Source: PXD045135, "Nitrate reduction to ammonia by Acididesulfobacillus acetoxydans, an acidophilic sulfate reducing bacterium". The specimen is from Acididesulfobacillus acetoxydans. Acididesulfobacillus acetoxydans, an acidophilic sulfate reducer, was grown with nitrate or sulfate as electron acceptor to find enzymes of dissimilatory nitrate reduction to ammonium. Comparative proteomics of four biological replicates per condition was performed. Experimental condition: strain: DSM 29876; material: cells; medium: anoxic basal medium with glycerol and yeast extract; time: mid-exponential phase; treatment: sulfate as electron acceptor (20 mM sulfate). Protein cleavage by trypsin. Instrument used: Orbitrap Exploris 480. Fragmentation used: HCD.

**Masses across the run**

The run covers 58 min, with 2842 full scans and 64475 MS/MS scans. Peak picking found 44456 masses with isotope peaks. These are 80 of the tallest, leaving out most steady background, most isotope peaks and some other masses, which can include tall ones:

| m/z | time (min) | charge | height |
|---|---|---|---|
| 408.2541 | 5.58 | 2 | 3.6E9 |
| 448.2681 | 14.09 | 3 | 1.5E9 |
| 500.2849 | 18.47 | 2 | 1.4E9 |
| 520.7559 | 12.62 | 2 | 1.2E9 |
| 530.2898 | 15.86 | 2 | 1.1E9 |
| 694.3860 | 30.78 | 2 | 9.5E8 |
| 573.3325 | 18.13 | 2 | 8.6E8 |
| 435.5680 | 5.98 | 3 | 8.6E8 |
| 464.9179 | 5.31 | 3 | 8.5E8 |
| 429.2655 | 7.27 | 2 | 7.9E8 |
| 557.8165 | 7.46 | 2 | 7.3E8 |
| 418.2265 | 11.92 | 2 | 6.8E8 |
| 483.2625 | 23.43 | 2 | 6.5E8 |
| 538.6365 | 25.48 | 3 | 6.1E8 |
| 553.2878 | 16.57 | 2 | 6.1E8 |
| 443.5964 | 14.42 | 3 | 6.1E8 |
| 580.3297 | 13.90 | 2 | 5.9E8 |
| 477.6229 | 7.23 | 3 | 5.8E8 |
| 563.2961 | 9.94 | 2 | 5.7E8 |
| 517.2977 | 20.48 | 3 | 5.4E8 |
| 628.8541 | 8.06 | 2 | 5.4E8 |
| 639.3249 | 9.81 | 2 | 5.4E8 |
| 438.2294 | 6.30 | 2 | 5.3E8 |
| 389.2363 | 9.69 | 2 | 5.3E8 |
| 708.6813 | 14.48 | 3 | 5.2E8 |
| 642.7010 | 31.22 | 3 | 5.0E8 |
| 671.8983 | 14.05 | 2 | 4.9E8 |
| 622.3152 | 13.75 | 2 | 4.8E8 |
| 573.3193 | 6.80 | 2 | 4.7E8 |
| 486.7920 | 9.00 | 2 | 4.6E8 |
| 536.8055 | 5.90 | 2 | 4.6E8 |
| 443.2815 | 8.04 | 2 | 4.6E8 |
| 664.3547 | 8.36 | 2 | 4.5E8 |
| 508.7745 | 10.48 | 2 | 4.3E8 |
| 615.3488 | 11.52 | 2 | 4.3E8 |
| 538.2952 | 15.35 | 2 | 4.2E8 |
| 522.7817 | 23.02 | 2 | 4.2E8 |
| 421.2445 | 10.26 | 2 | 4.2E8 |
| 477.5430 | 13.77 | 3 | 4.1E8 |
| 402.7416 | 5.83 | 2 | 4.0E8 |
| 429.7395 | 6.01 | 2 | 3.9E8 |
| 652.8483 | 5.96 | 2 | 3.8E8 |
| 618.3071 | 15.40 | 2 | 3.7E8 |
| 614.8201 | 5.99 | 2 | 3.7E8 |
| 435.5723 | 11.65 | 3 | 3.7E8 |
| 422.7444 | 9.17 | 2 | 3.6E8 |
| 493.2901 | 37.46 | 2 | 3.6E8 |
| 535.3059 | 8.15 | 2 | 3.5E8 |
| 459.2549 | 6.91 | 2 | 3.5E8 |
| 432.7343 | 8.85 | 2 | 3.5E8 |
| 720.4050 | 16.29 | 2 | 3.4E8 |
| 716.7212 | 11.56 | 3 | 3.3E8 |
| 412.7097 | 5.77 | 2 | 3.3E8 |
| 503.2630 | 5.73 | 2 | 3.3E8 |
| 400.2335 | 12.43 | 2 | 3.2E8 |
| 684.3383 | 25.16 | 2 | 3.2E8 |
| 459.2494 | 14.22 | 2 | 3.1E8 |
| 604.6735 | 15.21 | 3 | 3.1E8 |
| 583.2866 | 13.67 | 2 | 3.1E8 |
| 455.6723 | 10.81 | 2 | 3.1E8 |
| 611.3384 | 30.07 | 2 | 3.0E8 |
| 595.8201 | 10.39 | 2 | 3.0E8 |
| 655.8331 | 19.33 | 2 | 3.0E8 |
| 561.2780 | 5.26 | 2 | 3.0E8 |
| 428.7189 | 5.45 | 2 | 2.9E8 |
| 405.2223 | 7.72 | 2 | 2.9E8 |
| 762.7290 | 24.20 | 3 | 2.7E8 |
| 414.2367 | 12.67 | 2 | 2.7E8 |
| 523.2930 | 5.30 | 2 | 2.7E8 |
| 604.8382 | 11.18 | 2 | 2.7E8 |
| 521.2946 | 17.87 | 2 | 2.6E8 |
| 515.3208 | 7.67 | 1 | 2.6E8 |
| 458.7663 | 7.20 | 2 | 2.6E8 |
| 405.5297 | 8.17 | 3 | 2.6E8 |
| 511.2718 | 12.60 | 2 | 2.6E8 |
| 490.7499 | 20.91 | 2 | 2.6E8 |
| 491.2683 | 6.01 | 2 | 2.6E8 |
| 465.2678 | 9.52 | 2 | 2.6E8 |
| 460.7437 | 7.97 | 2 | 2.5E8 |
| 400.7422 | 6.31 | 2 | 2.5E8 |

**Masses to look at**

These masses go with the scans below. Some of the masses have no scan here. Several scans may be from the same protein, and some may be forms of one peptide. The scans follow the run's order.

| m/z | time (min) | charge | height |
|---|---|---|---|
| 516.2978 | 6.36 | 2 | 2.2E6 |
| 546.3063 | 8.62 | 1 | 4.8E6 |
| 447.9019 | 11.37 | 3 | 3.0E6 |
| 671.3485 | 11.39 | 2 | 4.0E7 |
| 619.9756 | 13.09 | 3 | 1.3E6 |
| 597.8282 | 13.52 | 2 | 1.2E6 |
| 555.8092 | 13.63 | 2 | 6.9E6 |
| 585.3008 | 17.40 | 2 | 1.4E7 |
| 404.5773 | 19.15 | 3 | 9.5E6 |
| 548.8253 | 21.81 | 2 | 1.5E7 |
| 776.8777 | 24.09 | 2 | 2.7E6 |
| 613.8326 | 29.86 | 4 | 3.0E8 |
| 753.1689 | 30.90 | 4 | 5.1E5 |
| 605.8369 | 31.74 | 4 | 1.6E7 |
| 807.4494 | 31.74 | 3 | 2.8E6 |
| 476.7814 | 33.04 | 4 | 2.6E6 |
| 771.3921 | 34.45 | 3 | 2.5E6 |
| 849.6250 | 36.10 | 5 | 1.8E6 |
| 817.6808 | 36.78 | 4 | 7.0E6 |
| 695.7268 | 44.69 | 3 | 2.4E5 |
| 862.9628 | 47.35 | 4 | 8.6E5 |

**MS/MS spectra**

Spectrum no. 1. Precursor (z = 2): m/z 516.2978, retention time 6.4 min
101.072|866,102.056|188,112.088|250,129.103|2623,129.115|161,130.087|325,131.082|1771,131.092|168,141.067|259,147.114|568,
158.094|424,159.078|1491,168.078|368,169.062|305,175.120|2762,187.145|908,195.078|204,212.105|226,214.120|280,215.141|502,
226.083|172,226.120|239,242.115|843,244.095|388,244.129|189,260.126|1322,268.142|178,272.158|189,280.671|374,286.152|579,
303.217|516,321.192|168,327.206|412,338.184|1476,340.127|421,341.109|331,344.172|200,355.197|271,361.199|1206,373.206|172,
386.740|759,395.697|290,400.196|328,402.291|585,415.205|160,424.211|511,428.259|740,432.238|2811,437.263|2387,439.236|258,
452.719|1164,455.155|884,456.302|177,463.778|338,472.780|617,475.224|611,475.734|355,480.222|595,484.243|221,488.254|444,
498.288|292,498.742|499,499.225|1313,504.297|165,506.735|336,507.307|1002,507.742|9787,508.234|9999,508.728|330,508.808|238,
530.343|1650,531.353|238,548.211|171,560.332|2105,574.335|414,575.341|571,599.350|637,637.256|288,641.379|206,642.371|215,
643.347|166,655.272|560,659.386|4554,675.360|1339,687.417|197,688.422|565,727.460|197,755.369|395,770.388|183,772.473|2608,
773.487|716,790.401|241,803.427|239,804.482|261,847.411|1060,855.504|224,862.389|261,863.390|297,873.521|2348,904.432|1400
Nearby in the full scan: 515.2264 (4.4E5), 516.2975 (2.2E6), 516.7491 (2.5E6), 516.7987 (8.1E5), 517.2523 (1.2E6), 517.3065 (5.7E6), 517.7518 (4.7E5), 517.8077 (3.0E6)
Interpretation: SATLEQVKR
P(correct): 99%
Source protein: Uncharacterized protein (DEACI_0572, A0A8S0VVP9)
Interpreted peaks: 101.072: imm(Q), 102.056: imm(E), 112.088: imm(R-NH3), 129.115: imm(R), 131.082: a(2), 141.067: b(2)-H2O, 158.094: y(1)-NH3, 159.078: b(2), 175.120: y(1), 242.115: b(3)-H2O, 260.126: b(3), 303.217: y(2), 321.192: y(5)-H2O^2, 355.197: b(4)-H2O, 386.740: y(6)^2, 428.259: y(7)-H2O^2, 437.263: y(7)^2, 463.778: y(8)-H2O^2, 472.780: y(8)^2, 484.243: b(5)-H2O, 530.343: y(4), 641.379: y(5)-H2O, 659.386: y(5), 772.473: y(6), 855.504: y(7)-H2O, 873.521: y(7)

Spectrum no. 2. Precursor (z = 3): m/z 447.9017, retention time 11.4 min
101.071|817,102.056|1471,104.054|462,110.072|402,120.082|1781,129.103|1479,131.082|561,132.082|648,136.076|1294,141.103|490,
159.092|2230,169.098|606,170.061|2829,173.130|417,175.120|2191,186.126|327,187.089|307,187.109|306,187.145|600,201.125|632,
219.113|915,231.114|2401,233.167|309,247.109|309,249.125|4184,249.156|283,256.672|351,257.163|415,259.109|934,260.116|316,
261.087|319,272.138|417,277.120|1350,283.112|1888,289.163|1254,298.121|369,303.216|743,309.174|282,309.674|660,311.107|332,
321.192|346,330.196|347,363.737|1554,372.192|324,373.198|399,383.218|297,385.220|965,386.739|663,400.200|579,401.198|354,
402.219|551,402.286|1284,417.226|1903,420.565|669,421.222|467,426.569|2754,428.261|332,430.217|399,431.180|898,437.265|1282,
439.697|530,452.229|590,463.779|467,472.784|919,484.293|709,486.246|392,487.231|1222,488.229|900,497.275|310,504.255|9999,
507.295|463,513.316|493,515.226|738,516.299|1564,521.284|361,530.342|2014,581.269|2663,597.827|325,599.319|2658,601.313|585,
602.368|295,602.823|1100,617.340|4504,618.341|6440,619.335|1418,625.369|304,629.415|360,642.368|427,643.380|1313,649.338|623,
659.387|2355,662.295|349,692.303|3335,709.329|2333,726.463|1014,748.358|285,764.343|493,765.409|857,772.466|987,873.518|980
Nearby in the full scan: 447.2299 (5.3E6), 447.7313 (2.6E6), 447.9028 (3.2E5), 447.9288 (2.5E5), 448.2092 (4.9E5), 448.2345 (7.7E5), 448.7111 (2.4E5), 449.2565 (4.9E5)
Compared with scan 1, the neutral mass is about 310.10 Da heavier. Shared peaks include that scan's y(2), y(4), y(5), y(6), y(6)^2, y(7), y(7)^2 and y(8)^2.
Interpretation: M(+15.99)YSATLEQVKR
P(correct): 99%
Source protein: Uncharacterized protein (DEACI_0572, A0A8S0VVP9)
Interpreted peaks: 101.071: imm(Q), 102.056: imm(E), 104.054: imm(M), 136.076: imm(Y), 175.120: y(1), 247.109: b(2)-CH4SO, 257.163: y(4)-NH3^2, 283.112: a(2), 303.216: y(2), 311.107: b(2), 321.192: y(5)-H2O^2, 330.196: y(5)^2, 386.739: y(6)^2, 402.286: y(3), 426.569: p-CH4SO^3, 428.261: y(7)-H2O^2, 437.265: y(7)^2, 463.779: y(8)-H2O^2, 472.784: y(8)^2, 507.295: y(9)-H2O^2, 513.316: y(4)-NH3, 516.299: y(9)^2, 530.342: y(4), 597.827: y(10)^2, 642.368: y(5)-NH3, 659.387: y(5), 748.358: b(7)-CH4SO, 772.466: y(6), 873.518: y(7)

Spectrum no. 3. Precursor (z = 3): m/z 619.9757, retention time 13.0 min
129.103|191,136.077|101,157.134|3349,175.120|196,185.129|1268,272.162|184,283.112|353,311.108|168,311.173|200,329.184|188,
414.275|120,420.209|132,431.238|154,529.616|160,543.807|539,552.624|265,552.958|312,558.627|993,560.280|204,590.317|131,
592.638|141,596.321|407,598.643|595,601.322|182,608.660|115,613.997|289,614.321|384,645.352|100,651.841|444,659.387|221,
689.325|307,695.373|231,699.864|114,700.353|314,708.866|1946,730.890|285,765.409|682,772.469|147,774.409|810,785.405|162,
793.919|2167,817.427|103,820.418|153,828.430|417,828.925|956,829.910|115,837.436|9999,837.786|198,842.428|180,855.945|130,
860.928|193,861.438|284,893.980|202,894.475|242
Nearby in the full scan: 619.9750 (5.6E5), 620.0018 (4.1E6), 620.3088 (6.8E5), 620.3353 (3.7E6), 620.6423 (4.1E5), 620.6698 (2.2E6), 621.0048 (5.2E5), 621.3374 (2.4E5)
Relative to scan 2, this peptide measures about 516.22 Da heavier. Shared peaks include scan 2's b(2). Shifted by that mass, divided by the ion's charge: that scan's y(7)^2 to 695.373 (y(12)^2 here), y(8)^2 to 730.890 (y(13)^2 here), y(9)^2 to 774.409 (y(14)^2 here), y(10)^2 to 855.945 (y(15)^2 here).
Interpretation: M(+15.99)YSATLEQVKRDSGEK
P(correct): 90%
Source protein: Uncharacterized protein (DEACI_0572, A0A8S0VVP9)
Interpreted peaks: 129.103: y(1)-H2O, 136.077: imm(Y), 283.112: a(2), 311.108: b(2), 420.209: y(4), 598.643: p-CH4SO^3, 695.373: y(12)^2, 730.890: y(13)^2, 765.409: y(14)-H2O^2, 774.409: y(14)^2, 855.945: y(15)^2
Looks chimeric with: ALSGINTDRLKEEQQR/3 at m/z 620.00, with 175.120: y(1), 185.129: b(2), 272.162: b(3), 329.184: b(4), 431.238: y(3), 560.280: y(4), 689.325: y(5)

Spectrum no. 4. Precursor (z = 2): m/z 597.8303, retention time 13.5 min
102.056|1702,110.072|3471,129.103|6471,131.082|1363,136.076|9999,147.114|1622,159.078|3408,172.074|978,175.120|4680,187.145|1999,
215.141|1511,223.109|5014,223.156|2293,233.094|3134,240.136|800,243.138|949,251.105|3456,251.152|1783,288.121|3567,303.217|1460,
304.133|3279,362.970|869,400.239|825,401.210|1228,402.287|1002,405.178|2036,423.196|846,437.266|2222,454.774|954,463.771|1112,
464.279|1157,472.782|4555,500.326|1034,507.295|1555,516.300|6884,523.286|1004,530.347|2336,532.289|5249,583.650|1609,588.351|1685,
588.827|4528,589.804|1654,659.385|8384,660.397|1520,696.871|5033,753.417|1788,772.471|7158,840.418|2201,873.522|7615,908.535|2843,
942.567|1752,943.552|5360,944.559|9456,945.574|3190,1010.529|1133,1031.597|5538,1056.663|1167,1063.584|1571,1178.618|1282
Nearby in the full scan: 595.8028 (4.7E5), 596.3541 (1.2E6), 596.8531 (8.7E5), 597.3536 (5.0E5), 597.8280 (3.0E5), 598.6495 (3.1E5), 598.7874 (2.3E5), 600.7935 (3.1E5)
Against scan 1, this peptide measures about 163.06 Da heavier. Shared peaks include that scan's y(1), y(2), y(4), y(5), y(6), y(7), y(7)^2 and y(8)^2. Shifted by that mass: that scan's b(3) to 423.196 (b(4) here).
Interpretation: YSATLEQVKR
P(correct): 99%
Source protein: Uncharacterized protein (DEACI_0572, A0A8S0VVP9)
Interpreted peaks: 102.056: imm(E), 131.082: SA-CO internal, 136.076: imm(Y), 159.078: SA internal, 175.120: y(1), 187.145: TL-CO internal, 215.141: TL internal, 223.109: a(2), 233.094: b(2)-H2O, 243.138: LE internal, 251.105: b(2), 303.217: y(2), 304.133: b(3)-H2O, 402.287: y(3), 405.178: b(4)-H2O, 423.196: b(4), 437.266: y(7)^2, 463.771: y(8)-H2O^2, 464.279: y(8)-NH3^2, 472.782: y(8)^2, 507.295: y(9)-H2O^2, 516.300: y(9)^2, 530.347: y(4), 588.827: p-H2O^2, 659.385: y(5), 772.471: y(6), 873.522: y(7), 944.559: y(8), 1031.597: y(9)

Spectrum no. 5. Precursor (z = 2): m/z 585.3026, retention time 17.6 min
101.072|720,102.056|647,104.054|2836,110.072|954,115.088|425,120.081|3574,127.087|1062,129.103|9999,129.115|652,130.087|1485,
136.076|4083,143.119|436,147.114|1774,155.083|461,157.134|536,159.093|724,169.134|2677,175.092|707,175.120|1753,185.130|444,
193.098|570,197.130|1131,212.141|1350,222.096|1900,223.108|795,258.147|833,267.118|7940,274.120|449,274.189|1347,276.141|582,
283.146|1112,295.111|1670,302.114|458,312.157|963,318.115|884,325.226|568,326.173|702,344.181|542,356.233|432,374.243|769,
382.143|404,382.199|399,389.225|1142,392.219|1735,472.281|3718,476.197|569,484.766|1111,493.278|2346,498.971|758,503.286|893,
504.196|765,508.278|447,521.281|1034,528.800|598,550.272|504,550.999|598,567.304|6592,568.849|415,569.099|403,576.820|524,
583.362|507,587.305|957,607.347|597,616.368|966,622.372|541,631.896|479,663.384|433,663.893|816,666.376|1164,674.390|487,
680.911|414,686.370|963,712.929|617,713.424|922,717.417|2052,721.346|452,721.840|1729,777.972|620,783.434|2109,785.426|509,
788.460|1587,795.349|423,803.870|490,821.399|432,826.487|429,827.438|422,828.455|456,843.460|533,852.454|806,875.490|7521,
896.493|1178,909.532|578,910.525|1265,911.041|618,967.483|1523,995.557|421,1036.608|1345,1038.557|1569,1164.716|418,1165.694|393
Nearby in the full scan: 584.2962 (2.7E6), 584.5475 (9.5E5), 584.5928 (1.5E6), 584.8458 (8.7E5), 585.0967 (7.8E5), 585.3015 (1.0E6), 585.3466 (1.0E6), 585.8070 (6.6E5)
Interpretation: MYSATLEQVK
P(correct): 99%
Source protein: Uncharacterized protein (DEACI_0572, A0A8S0VVP9)
Interpreted peaks: 101.072: imm(Q), 102.056: imm(E), 104.054: imm(M), 129.103: y(1)-H2O, 130.087: y(1)-NH3, 136.076: imm(Y), 147.114: y(1), 267.118: a(2), 295.111: b(2), 326.173: TLE-H2O internal, 344.181: TLE internal, 356.233: y(3)-H2O, 374.243: y(3), 382.143: b(3), 503.286: y(4), 616.368: y(5), 717.417: y(6), 788.460: y(7), 875.490: y(8), 1038.557: y(9)
Looks chimeric with: M(+15.99)KIKPLDDRVLVKPVDPVEK/4 at m/z 584.59, with 276.141: b(2), 389.225: b(3), 472.281: y(4), 587.305: y(5), 783.434: y(7)

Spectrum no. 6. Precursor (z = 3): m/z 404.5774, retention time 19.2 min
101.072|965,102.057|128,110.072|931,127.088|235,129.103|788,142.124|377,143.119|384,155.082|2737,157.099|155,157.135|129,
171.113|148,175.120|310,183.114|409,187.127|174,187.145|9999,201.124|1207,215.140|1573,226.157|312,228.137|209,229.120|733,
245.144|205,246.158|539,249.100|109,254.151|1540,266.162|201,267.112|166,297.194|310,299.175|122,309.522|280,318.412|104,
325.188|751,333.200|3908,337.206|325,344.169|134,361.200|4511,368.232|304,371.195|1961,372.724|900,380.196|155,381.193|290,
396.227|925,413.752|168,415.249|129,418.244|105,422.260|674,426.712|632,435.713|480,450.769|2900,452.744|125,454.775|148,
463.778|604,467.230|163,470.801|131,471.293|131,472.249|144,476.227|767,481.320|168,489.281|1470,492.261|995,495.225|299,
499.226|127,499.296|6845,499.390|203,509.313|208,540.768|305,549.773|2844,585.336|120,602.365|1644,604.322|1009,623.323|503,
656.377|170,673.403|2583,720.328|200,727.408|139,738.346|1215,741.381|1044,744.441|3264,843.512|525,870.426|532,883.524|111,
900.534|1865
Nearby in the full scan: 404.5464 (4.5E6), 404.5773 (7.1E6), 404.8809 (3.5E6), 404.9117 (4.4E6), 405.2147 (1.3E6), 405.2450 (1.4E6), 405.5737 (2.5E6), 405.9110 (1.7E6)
Interpretation: TLPGVAALKDRA
P(correct): 99%
Source protein: Phosphoglycerate kinase (pgk, A0A8S0WDY2)
Interpreted peaks: 127.088: PG-CO internal, 129.103: GV-CO internal, 143.119: VA-CO internal, 155.082: PG internal, 157.099: GV internal, 171.113: VA internal, 187.145: a(2), 215.140: b(2), 228.137: GVA internal, 245.144: y(4)^2, 246.158: y(2), 254.151: PGV internal, 299.175: GVAA internal, 325.188: PGVA internal, 333.200: y(10)^3, 337.206: y(6)^2, 372.724: y(7)^2, 396.227: PGVAA internal, 422.260: y(8)^2, 450.769: y(9)^2, 472.249: y(4)-NH3, 489.281: y(4), 499.296: y(10)^2, 509.313: PGVAAL internal, 585.336: y(5)-NH3, 602.365: y(5), 656.377: y(6)-NH3, 673.403: y(6), 727.408: y(7)-NH3, 744.441: y(7), 843.512: y(8), 900.534: y(9)

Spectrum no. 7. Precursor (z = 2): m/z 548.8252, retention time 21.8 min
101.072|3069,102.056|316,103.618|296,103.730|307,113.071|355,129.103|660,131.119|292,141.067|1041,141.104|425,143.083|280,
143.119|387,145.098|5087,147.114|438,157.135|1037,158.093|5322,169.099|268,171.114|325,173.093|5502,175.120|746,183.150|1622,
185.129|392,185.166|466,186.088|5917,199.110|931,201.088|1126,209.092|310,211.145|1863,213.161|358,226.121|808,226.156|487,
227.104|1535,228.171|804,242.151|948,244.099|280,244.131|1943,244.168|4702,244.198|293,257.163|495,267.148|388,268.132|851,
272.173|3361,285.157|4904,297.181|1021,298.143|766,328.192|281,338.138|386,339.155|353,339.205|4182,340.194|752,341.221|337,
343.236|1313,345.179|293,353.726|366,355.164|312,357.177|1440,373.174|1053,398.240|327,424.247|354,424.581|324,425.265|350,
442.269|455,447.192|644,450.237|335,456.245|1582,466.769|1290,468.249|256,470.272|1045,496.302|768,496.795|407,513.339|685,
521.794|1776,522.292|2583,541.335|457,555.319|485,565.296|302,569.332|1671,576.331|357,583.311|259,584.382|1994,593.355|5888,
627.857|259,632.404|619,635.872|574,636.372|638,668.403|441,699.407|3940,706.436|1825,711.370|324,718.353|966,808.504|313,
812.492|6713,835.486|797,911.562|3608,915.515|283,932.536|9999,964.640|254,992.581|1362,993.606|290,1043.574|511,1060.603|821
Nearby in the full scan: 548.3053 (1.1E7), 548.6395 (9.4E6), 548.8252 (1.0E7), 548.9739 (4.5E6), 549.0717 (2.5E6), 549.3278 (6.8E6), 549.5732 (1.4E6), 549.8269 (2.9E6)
Interpretation: NAVLDAGIVPK
P(correct): 99%
Source protein: Uncharacterized protein (DEACI_0572, A0A8S0VVP9)
Interpreted peaks: 129.103: y(1)-H2O, 147.114: y(1), 158.093: a(2), 186.088: b(2), 226.156: y(2)-H2O, 242.151: AGI internal, 244.168: y(2), 257.163: a(3), 267.148: b(3)-H2O, 268.132: b(3)-NH3, 285.157: b(3), 341.221: AGIV internal, 343.236: y(3), 357.177: LDAG internal, 398.240: b(4), 513.339: y(5), 584.382: y(6), 699.407: y(7), 812.492: y(8), 911.562: y(9)
Looks chimeric with: TAAEPLQPELPAHLR/3 at m/z 548.31, with 173.093: b(2), 175.120: y(1), 244.131: b(3), 373.174: b(4), 425.265: y(3), 496.302: y(4), 583.311: b(6), 593.355: y(5), 706.436: y(6), 711.370: b(7), 835.486: y(7), 932.536: y(8), 1060.603: y(9)

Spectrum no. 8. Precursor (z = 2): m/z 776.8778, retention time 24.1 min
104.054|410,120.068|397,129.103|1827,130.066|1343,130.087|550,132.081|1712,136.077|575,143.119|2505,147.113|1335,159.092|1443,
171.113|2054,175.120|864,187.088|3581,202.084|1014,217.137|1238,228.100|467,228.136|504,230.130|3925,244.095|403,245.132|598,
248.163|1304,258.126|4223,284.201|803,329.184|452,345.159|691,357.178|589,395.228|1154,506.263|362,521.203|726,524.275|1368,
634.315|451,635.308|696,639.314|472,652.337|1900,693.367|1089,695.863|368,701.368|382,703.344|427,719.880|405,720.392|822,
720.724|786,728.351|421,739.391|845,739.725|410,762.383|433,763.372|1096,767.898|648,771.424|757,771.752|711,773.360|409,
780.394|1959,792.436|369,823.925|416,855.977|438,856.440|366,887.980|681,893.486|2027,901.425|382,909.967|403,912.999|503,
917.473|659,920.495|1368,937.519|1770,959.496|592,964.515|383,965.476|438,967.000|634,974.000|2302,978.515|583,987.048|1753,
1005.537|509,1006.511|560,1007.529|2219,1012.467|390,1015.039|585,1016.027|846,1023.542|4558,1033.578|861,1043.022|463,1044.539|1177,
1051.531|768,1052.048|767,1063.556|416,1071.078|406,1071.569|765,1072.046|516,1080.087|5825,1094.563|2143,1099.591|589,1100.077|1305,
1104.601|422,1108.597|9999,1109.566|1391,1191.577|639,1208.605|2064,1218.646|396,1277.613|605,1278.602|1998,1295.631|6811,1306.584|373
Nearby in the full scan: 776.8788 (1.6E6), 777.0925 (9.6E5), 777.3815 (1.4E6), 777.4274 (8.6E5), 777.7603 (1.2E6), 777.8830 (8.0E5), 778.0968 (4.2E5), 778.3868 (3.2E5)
Interpretation: AWSNSNLQQEFTK
P(correct): 99%
Source protein: Uncharacterized protein (DEACI_0572, A0A8S0VVP9)
Interpreted peaks: 129.103: y(1)-H2O, 130.087: y(1)-NH3, 147.113: y(1), 159.092: imm(W), 230.130: a(2), 248.163: y(2), 258.126: b(2), 345.159: b(3), 395.228: y(3), 506.263: y(4)-H2O, 524.275: y(4), 634.315: y(5)-H2O, 635.308: y(5)-NH3, 639.314: y(11)-H2O^2, 652.337: y(5), 762.383: y(6)-H2O, 763.372: y(6)-NH3, 773.360: b(7), 780.394: y(6), 893.486: y(7), 901.425: b(8), 1007.529: y(8), 1012.467: b(9)-NH3, 1094.563: y(9), 1191.577: y(10)-NH3, 1208.605: y(10), 1277.613: y(11)-H2O, 1278.602: y(11)-NH3, 1295.631: y(11)

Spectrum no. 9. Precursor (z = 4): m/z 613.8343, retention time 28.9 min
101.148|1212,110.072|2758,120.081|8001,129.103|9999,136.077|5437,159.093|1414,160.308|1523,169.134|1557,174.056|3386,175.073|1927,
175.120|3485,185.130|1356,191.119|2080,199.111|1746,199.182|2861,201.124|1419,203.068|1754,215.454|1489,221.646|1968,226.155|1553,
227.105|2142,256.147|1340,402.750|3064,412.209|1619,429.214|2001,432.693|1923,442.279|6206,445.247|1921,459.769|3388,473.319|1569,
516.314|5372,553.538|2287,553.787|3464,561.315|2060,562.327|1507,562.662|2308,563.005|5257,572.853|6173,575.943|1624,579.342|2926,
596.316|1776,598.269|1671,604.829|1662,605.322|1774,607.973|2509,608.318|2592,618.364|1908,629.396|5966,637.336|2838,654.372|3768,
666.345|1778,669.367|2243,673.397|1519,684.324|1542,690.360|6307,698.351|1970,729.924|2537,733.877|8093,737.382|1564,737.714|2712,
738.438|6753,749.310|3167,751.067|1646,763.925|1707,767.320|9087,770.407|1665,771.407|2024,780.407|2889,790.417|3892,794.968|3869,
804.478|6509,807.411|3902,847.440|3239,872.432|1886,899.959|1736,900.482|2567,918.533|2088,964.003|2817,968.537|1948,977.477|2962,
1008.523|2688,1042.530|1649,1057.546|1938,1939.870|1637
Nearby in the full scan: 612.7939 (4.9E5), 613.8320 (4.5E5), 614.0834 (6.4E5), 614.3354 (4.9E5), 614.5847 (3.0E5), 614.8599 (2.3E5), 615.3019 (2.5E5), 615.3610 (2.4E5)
Interpretation: DSGEKSYPIW(+31.99)LLLNPKHPAVR
P(correct): 90%
Source protein: Uncharacterized protein (DEACI_0572, A0A8S0VVP9)
Interpreted peaks: 110.072: imm(H), 136.077: imm(Y), 159.093: imm(W), 175.073: a(2), 175.120: y(1), 203.068: b(2), 221.646: y(4)^2, 402.750: y(7)^2, 429.214: PIW(+31.99) internal, 432.693: b(8)^2, 442.279: y(4), 445.247: IW(+31.99)L internal, 459.769: y(8)^2, 516.314: y(9)^2, 562.662: y(14)^3, 572.853: y(10)^2, 579.342: y(5), 598.269: b(10)^2, 629.396: y(11)^2, 729.924: y(12)-NH3^2, 738.438: y(12)^2, 749.310: b(7)-H2O, 767.320: b(7), 794.968: y(13)^2, 804.478: y(7), 918.533: y(8), 968.537: y(16)^2

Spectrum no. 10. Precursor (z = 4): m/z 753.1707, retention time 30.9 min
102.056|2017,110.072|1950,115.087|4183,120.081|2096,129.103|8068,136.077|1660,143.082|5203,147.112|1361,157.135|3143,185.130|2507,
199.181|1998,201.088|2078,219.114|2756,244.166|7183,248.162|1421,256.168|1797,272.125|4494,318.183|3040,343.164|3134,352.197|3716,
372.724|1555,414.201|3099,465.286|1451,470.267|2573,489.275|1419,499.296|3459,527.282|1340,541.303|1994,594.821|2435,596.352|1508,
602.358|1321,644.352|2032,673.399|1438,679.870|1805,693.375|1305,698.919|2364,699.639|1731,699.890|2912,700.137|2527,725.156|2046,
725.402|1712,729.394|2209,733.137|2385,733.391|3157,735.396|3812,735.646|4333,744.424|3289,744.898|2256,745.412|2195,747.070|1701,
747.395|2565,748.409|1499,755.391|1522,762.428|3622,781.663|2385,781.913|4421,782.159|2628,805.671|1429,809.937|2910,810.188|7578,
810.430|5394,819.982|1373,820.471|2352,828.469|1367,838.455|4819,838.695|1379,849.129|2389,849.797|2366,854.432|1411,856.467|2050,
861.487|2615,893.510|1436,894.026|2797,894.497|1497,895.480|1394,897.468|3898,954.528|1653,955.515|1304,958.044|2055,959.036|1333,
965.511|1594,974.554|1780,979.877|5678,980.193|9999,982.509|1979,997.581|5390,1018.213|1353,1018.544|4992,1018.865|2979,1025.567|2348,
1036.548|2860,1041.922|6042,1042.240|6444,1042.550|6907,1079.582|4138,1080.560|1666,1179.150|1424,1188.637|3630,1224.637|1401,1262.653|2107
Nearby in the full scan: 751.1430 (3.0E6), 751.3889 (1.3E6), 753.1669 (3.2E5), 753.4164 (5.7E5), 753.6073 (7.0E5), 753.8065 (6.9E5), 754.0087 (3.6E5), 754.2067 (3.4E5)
Against scan 6, this peptide measures about 1797.94 Da heavier. Shared peaks include that scan's y(4), y(5), y(6), y(7), y(7)^2 and y(10)^2.
Interpretation: ITHISTGGGASLEFLEGKTLPGVAALKDRA
P(correct): 99%
Source protein: Phosphoglycerate kinase (pgk, A0A8S0WDY2)
Interpreted peaks: 102.056: imm(E), 110.072: imm(H), 120.081: imm(F), 318.183: b(6)-H2O^2, 352.197: b(3), 372.724: y(7)^2, 465.286: b(4), 489.275: y(4), 499.296: y(10)^2, 602.358: y(5), 673.399: y(6), 698.919: y(14)^2, 699.639: y(28)^4, 699.890: y(28)^4 isotope, 700.137: y(28)^4 2nd isotope, 744.424: y(7), 748.409: y(22)^3, 819.982: y(16)^2, 849.129: y(26)^3, 893.510: y(17)^2, 895.480: b(10), 958.044: y(18)^2, 982.509: b(11), 997.581: y(10), 1179.150: y(24)^2, 1224.637: b(13)

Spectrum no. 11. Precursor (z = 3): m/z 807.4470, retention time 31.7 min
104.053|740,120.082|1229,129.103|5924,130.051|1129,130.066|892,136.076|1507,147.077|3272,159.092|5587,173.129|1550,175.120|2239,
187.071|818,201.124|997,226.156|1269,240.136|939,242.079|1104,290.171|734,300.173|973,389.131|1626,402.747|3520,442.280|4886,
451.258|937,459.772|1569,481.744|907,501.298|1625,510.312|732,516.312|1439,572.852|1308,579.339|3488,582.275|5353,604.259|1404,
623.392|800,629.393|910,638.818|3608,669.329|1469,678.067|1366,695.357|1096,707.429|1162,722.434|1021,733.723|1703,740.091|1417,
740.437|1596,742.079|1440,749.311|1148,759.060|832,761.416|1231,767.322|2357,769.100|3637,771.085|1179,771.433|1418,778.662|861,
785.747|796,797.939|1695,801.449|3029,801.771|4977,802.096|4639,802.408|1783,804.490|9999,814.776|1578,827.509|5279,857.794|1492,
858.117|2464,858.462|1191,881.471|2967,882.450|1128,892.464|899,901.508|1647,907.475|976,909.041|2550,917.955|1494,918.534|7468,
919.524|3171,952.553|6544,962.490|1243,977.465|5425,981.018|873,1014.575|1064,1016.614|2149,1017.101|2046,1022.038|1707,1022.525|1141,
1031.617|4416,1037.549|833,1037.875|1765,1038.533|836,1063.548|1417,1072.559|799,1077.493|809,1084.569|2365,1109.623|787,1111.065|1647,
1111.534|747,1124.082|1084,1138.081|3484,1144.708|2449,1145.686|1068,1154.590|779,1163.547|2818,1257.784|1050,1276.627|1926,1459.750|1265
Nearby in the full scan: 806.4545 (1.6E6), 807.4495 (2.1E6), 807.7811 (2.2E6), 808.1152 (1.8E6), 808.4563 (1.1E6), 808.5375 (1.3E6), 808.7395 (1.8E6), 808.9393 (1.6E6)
Relative to scan 9, the neutral mass is about 31.99 Da lighter. Shared peaks include that scan's y(5), y(7), y(7)^2, y(8), y(8)^2, y(9)^2, y(10)^2 and y(11)^2. Shifted by that mass, divided by the ion's charge: that scan's b(10)^2 to 582.275, y(12)^2 to 722.434, y(16)^2 to 952.553.
Interpretation: DSGEKSYPIWLLLNPKHPAVR
P(correct): 99%
Source protein: Uncharacterized protein (DEACI_0572, A0A8S0VVP9)
Interpreted peaks: 136.076: imm(Y), 159.092: imm(W), 175.120: y(1), 187.071: GE internal, 226.156: PK internal, 242.079: b(3)-H2O, 290.171: y(5)^2, 300.173: IW internal, 389.131: b(4), 402.747: y(7)^2, 442.280: y(4), 451.258: y(8)-NH3^2, 459.772: y(8)^2, 510.312: PIWL internal, 516.312: y(9)^2, 572.852: y(10)^2, 579.339: y(5), 582.275: b(10)^2, 604.259: b(6), 623.392: PIWLL internal, 629.393: y(11)^2, 638.818: b(11)^2, 695.357: b(12)^2, 707.429: y(6), 722.434: y(12)^2, 740.091: y(19)^3, 749.311: b(7)-H2O, 767.322: b(7), 769.100: y(20)^3, 801.449: p-H2O^3, 801.771: p-NH3^3, 804.490: y(7), 827.509: y(14)^2, 901.508: y(8)-NH3, 909.041: y(15)^2, 918.534: y(8), 952.553: y(16)^2, 977.465: b(9), 981.018: b(17)-H2O^2, 1014.575: y(9)-NH3, 1016.614: y(17)^2, 1031.617: y(9), 1109.623: y(19)^2, 1144.708: y(10), 1163.547: b(10), 1257.784: y(11), 1276.627: b(11)

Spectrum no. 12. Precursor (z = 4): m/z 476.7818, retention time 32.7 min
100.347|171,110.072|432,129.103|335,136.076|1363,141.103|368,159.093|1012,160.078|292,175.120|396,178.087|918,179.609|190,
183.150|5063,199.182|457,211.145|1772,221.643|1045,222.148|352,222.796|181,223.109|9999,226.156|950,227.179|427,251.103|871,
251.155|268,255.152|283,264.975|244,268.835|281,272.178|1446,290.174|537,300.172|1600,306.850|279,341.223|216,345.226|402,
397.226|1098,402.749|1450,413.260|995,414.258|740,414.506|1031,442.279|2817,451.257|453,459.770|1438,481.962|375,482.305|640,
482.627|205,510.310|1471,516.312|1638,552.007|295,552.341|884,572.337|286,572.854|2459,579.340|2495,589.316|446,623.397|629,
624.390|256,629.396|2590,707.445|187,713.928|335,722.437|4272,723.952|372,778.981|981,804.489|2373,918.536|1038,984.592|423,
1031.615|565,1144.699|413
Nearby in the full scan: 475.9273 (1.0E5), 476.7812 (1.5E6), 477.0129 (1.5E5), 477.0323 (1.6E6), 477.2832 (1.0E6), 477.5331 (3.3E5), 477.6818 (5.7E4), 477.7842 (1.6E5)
Compared with scan 11, the neutral mass is about 516.22 Da lighter. The peaks in common include that scan's y(8), y(8)^2, y(9), y(9)^2, y(10), y(10)^2, y(11)^2 and y(12)^2. Moved by the same mass: that scan's b(7) to 251.103 (b(2) here).
Interpretation: SYPIWLLLNPKHPAVR
P(correct): 99%
Source protein: Uncharacterized protein (DEACI_0572, A0A8S0VVP9)
Interpreted peaks: 110.072: imm(H), 136.076: imm(Y), 159.093: imm(W), 175.120: y(1), 183.150: PI-CO internal, 199.182: LL-CO internal, 211.145: PI internal, 221.643: y(4)^2, 223.109: a(2), 226.156: PK internal, 227.179: LL internal, 251.103: b(2), 268.835: y(7)^3, 272.178: IW-CO internal, 290.174: y(5)^2, 300.172: IW internal, 306.850: y(8)^3, 341.223: LLN internal, 345.226: y(3), 397.226: PIW internal, 402.749: y(7)^2, 413.260: IWL internal, 414.258: y(14)^4, 414.506: y(14)^4 isotope, 442.279: y(4), 451.257: y(8)-NH3^2, 459.770: y(8)^2, 481.962: y(12)^3, 510.310: PIWL internal, 516.312: y(9)^2, 552.007: y(14)^3, 572.854: y(10)^2, 579.340: y(5), 623.397: PIWLL internal, 629.396: y(11)^2, 707.445: y(6), 713.928: y(12)-NH3^2, 722.437: y(12)^2, 778.981: y(13)^2, 804.489: y(7), 918.536: y(8), 1031.615: y(9), 1144.699: y(10)

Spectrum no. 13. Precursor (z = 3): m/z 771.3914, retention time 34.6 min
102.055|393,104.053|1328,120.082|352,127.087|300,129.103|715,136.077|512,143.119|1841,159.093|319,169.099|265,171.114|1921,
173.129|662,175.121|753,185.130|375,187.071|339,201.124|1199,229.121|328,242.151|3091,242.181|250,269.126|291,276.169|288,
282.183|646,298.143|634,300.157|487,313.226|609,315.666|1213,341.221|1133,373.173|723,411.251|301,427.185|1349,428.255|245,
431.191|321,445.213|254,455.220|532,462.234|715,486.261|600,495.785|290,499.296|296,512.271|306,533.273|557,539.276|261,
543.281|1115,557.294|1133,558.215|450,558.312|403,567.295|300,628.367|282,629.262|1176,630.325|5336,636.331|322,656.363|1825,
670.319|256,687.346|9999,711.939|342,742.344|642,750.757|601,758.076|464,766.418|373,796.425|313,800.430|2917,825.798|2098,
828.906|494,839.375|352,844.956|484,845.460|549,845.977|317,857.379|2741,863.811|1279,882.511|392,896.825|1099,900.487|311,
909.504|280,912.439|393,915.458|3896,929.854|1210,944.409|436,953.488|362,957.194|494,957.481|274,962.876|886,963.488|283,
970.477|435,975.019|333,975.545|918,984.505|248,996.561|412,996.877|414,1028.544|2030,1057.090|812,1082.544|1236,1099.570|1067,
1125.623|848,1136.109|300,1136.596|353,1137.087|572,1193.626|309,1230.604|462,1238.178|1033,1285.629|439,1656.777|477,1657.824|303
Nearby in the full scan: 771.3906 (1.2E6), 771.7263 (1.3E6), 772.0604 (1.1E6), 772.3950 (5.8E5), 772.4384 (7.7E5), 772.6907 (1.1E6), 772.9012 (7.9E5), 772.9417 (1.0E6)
Interpretation: AVAVSDIPAEEMALDIGPASAER
P(correct): 99%
Source protein: Phosphoglycerate kinase (pgk, A0A8S0WDY2)
Interpreted peaks: 102.055: imm(E), 104.053: imm(M), 143.119: a(2), 169.099: PA internal, 171.114: b(2), 175.121: y(1), 185.130: AL internal, 201.124: DI-CO internal, 229.121: DI internal, 242.151: b(3), 282.183: IPA internal, 298.143: PAE internal, 300.157: ALD internal, 313.226: a(4), 315.666: y(6)^2, 341.221: b(4), 373.173: AVSD internal, 427.185: PAEE internal, 428.255: b(5), 445.213: y(4)-NH3, 462.234: y(4), 533.273: y(5), 543.281: b(6), 628.367: a(7), 629.262: PAEEMA internal, 630.325: y(6), 656.363: b(7), 670.319: y(7)-NH3, 687.346: y(7), 800.430: y(8), 828.906: y(16)^2, 915.458: y(9), 1028.544: y(10), 1082.544: b(11), 1099.570: y(11)

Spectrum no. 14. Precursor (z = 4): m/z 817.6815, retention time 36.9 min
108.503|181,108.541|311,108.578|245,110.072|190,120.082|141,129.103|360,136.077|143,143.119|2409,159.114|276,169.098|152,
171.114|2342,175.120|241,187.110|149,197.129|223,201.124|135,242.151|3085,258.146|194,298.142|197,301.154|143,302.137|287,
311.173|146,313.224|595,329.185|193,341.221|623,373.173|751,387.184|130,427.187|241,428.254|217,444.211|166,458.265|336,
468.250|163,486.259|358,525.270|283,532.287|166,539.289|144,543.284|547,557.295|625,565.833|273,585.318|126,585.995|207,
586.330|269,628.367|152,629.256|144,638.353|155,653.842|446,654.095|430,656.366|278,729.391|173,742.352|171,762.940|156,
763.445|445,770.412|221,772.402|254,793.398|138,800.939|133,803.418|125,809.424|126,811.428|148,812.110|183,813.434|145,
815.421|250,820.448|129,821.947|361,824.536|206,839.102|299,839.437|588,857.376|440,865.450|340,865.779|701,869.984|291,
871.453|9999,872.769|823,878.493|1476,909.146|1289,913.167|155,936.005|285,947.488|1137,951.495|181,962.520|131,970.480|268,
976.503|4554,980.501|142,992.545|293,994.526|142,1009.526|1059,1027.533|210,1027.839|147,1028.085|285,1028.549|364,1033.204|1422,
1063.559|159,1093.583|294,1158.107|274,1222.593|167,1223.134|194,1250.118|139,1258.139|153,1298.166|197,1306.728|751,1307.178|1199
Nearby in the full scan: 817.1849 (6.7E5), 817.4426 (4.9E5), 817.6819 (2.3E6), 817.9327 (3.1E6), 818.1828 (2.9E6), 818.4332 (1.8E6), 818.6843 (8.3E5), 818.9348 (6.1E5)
Compared with scan 13, this peptide measures about 955.54 Da heavier. Shared peaks include scan 13's b(2), b(3), b(4), b(5), b(6), b(7) and y(1).
Interpretation: AVAVSDIPAEEMALDIGPASAERFASRVAPAR
P(correct): 99%
Source protein: Phosphoglycerate kinase (pgk, A0A8S0WDY2)
Interpreted peaks: 120.082: imm(F), 143.119: a(2), 159.114: VS-CO internal, 169.098: PA internal, 171.114: b(2), 175.120: y(1), 187.110: VS internal, 242.151: b(3), 258.146: AVS internal, 298.142: PAE internal, 302.137: VSD internal, 313.224: a(4), 341.221: b(4), 373.173: AVSD internal, 427.187: PAEE internal, 428.254: b(5), 525.270: b(6)-H2O, 543.284: b(6), 565.833: y(10)^2, 585.995: y(17)^3, 586.330: y(17)^3 isotope, 628.367: a(7), 638.353: b(7)-H2O, 656.366: b(7), 729.391: y(21)^3, 772.402: y(22)^3, 815.421: y(23)^3, 821.947: y(16)^2, 839.102: y(24)^3, 839.437: y(24)^3 isotope, 869.984: y(17)-NH3^2, 871.453: y(25)^3, 878.493: y(17)^2, 909.146: y(26)^3, 936.005: y(18)^2, 947.488: y(27)^3, 976.503: y(28)^3, 992.545: y(19)^2, 1009.526: y(29)^3, 1033.204: y(30)^3, 1093.583: y(21)^2, 1158.107: y(22)^2, 1258.139: y(24)^2, 1298.166: y(25)-NH3^2

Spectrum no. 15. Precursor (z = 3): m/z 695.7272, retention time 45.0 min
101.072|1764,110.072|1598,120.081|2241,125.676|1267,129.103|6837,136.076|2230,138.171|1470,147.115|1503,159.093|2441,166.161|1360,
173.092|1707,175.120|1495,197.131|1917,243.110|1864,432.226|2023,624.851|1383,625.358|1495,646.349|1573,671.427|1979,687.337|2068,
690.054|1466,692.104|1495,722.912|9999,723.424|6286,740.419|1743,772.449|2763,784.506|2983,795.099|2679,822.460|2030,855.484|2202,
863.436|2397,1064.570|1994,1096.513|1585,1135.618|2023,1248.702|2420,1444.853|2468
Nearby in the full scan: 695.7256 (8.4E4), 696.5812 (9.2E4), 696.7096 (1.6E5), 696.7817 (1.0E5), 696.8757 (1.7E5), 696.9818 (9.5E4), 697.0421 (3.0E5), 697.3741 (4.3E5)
Interpretation: QNIWVPVLAEIQDKIYR
P(correct): 99%
Source protein: Uncharacterized protein (DEACI_0572, A0A8S0VVP9)
Interpreted peaks: 101.072: a(1), 136.076: imm(Y), 159.093: imm(W), 175.120: y(1), 243.110: b(2), 624.851: y(10)^2, 690.054: p-NH3^3, 722.912: y(12)^2, 772.449: y(13)^2, 822.460: y(6), 1064.570: y(8), 1135.618: y(9), 1248.702: y(10)

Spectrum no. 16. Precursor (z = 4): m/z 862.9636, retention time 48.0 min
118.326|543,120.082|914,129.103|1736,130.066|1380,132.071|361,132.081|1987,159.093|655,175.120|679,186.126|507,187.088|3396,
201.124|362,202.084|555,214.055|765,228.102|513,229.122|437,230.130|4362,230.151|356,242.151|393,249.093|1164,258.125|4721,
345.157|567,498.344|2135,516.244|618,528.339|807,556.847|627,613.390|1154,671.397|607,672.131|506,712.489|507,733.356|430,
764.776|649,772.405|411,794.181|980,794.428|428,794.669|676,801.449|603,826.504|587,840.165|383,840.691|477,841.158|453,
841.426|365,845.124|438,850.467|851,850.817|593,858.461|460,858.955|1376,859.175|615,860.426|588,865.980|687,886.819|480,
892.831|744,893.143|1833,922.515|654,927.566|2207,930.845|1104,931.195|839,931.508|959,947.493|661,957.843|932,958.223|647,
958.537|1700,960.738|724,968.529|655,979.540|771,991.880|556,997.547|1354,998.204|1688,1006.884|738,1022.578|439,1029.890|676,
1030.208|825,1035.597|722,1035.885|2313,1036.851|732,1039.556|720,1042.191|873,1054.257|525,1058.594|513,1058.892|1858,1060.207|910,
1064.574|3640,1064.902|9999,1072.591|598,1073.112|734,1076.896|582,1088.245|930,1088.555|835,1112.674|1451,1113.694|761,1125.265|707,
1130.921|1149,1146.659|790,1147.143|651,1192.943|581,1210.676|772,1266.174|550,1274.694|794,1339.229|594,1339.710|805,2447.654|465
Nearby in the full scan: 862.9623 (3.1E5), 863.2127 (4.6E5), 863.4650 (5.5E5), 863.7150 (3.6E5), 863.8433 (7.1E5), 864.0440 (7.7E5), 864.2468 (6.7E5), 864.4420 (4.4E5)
Interpretation: AWSNSNLQQEFTKAIENFDIGKTNTIPLIR
P(correct): 90%
Source protein: Uncharacterized protein (DEACI_0572, A0A8S0VVP9)
Interpreted peaks: 120.082: imm(F), 159.093: imm(W), 175.120: y(1), 230.130: a(2), 258.125: b(2), 345.157: b(3), 498.344: y(4), 528.339: y(9)^2, 556.847: y(10)^2, 613.390: y(11)^2, 712.489: y(6), 801.449: y(14)^2, 826.504: y(7), 841.426: b(22)^3, 858.461: p-H2O^4, 865.980: y(15)^2, 892.831: y(23)^3, 922.515: y(16)^2, 927.566: y(8), 968.529: y(25)^3, 997.547: y(26)^3, 1064.574: y(28)^3, 1064.902: y(28)^3 isotope, 1072.591: y(19)^2, 1112.674: y(10), 1210.676: y(21)^2, 1266.174: y(22)-NH3^2, 1274.694: y(22)^2

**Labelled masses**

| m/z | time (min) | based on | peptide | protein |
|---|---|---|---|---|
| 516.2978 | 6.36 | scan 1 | SATLEQVKR | Uncharacterized protein (A0A8S0VVP9) |
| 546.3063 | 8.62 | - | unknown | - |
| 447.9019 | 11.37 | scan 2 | M(+15.99)YSATLEQVKR | Uncharacterized protein (A0A8S0VVP9) |
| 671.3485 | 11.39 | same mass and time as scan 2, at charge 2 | M(+15.99)YSATLEQVKR | Uncharacterized protein (A0A8S0VVP9) |
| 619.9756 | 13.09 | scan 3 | M(+15.99)YSATLEQVKRDSGEK | Uncharacterized protein (A0A8S0VVP9) |
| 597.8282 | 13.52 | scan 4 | YSATLEQVKR | Uncharacterized protein (A0A8S0VVP9) |
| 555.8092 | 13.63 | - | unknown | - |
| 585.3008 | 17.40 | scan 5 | MYSATLEQVK | Uncharacterized protein (A0A8S0VVP9) |
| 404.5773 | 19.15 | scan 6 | TLPGVAALKDRA | pgk |
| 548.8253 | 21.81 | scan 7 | NAVLDAGIVPK | Uncharacterized protein (A0A8S0VVP9) |
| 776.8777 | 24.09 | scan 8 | AWSNSNLQQEFTK | Uncharacterized protein (A0A8S0VVP9) |
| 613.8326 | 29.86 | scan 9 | DSGEKSYPIW(+31.99)LLLNPKHPAVR | Uncharacterized protein (A0A8S0VVP9) |
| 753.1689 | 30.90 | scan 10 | ITHISTGGGASLEFLEGKTLPGVAALKDRA | pgk |
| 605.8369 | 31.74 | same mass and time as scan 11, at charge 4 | DSGEKSYPIWLLLNPKHPAVR | Uncharacterized protein (A0A8S0VVP9) |
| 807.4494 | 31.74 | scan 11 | DSGEKSYPIWLLLNPKHPAVR | Uncharacterized protein (A0A8S0VVP9) |
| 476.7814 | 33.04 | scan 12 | SYPIWLLLNPKHPAVR | Uncharacterized protein (A0A8S0VVP9) |
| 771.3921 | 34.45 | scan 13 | AVAVSDIPAEEMALDIGPASAER | pgk |
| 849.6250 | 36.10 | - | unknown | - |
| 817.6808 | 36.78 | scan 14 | AVAVSDIPAEEMALDIGPASAERFASRVAPAR | pgk |
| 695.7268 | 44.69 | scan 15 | QNIWVPVLAEIQDKIYR | Uncharacterized protein (A0A8S0VVP9) |
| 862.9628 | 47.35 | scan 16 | AWSNSNLQQEFTKAIENFDIGKTNTIPLIR | Uncharacterized protein (A0A8S0VVP9) |

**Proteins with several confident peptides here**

- Scans 1, 2, 3, 4, 5, 7, 8, 9, 11, 12, 15 and 16: 11 peptides of Uncharacterized protein (DEACI_0572, A0A8S0VVP9). These scans cover residues 1-49, 64-74 and 127-156 of its 203 residues.
- Scans 6, 10, 13 and 14: 4 peptides of Phosphoglycerate kinase (pgk, A0A8S0WDY2). These scans cover residues 283-314 and 368-397 of its 397 residues.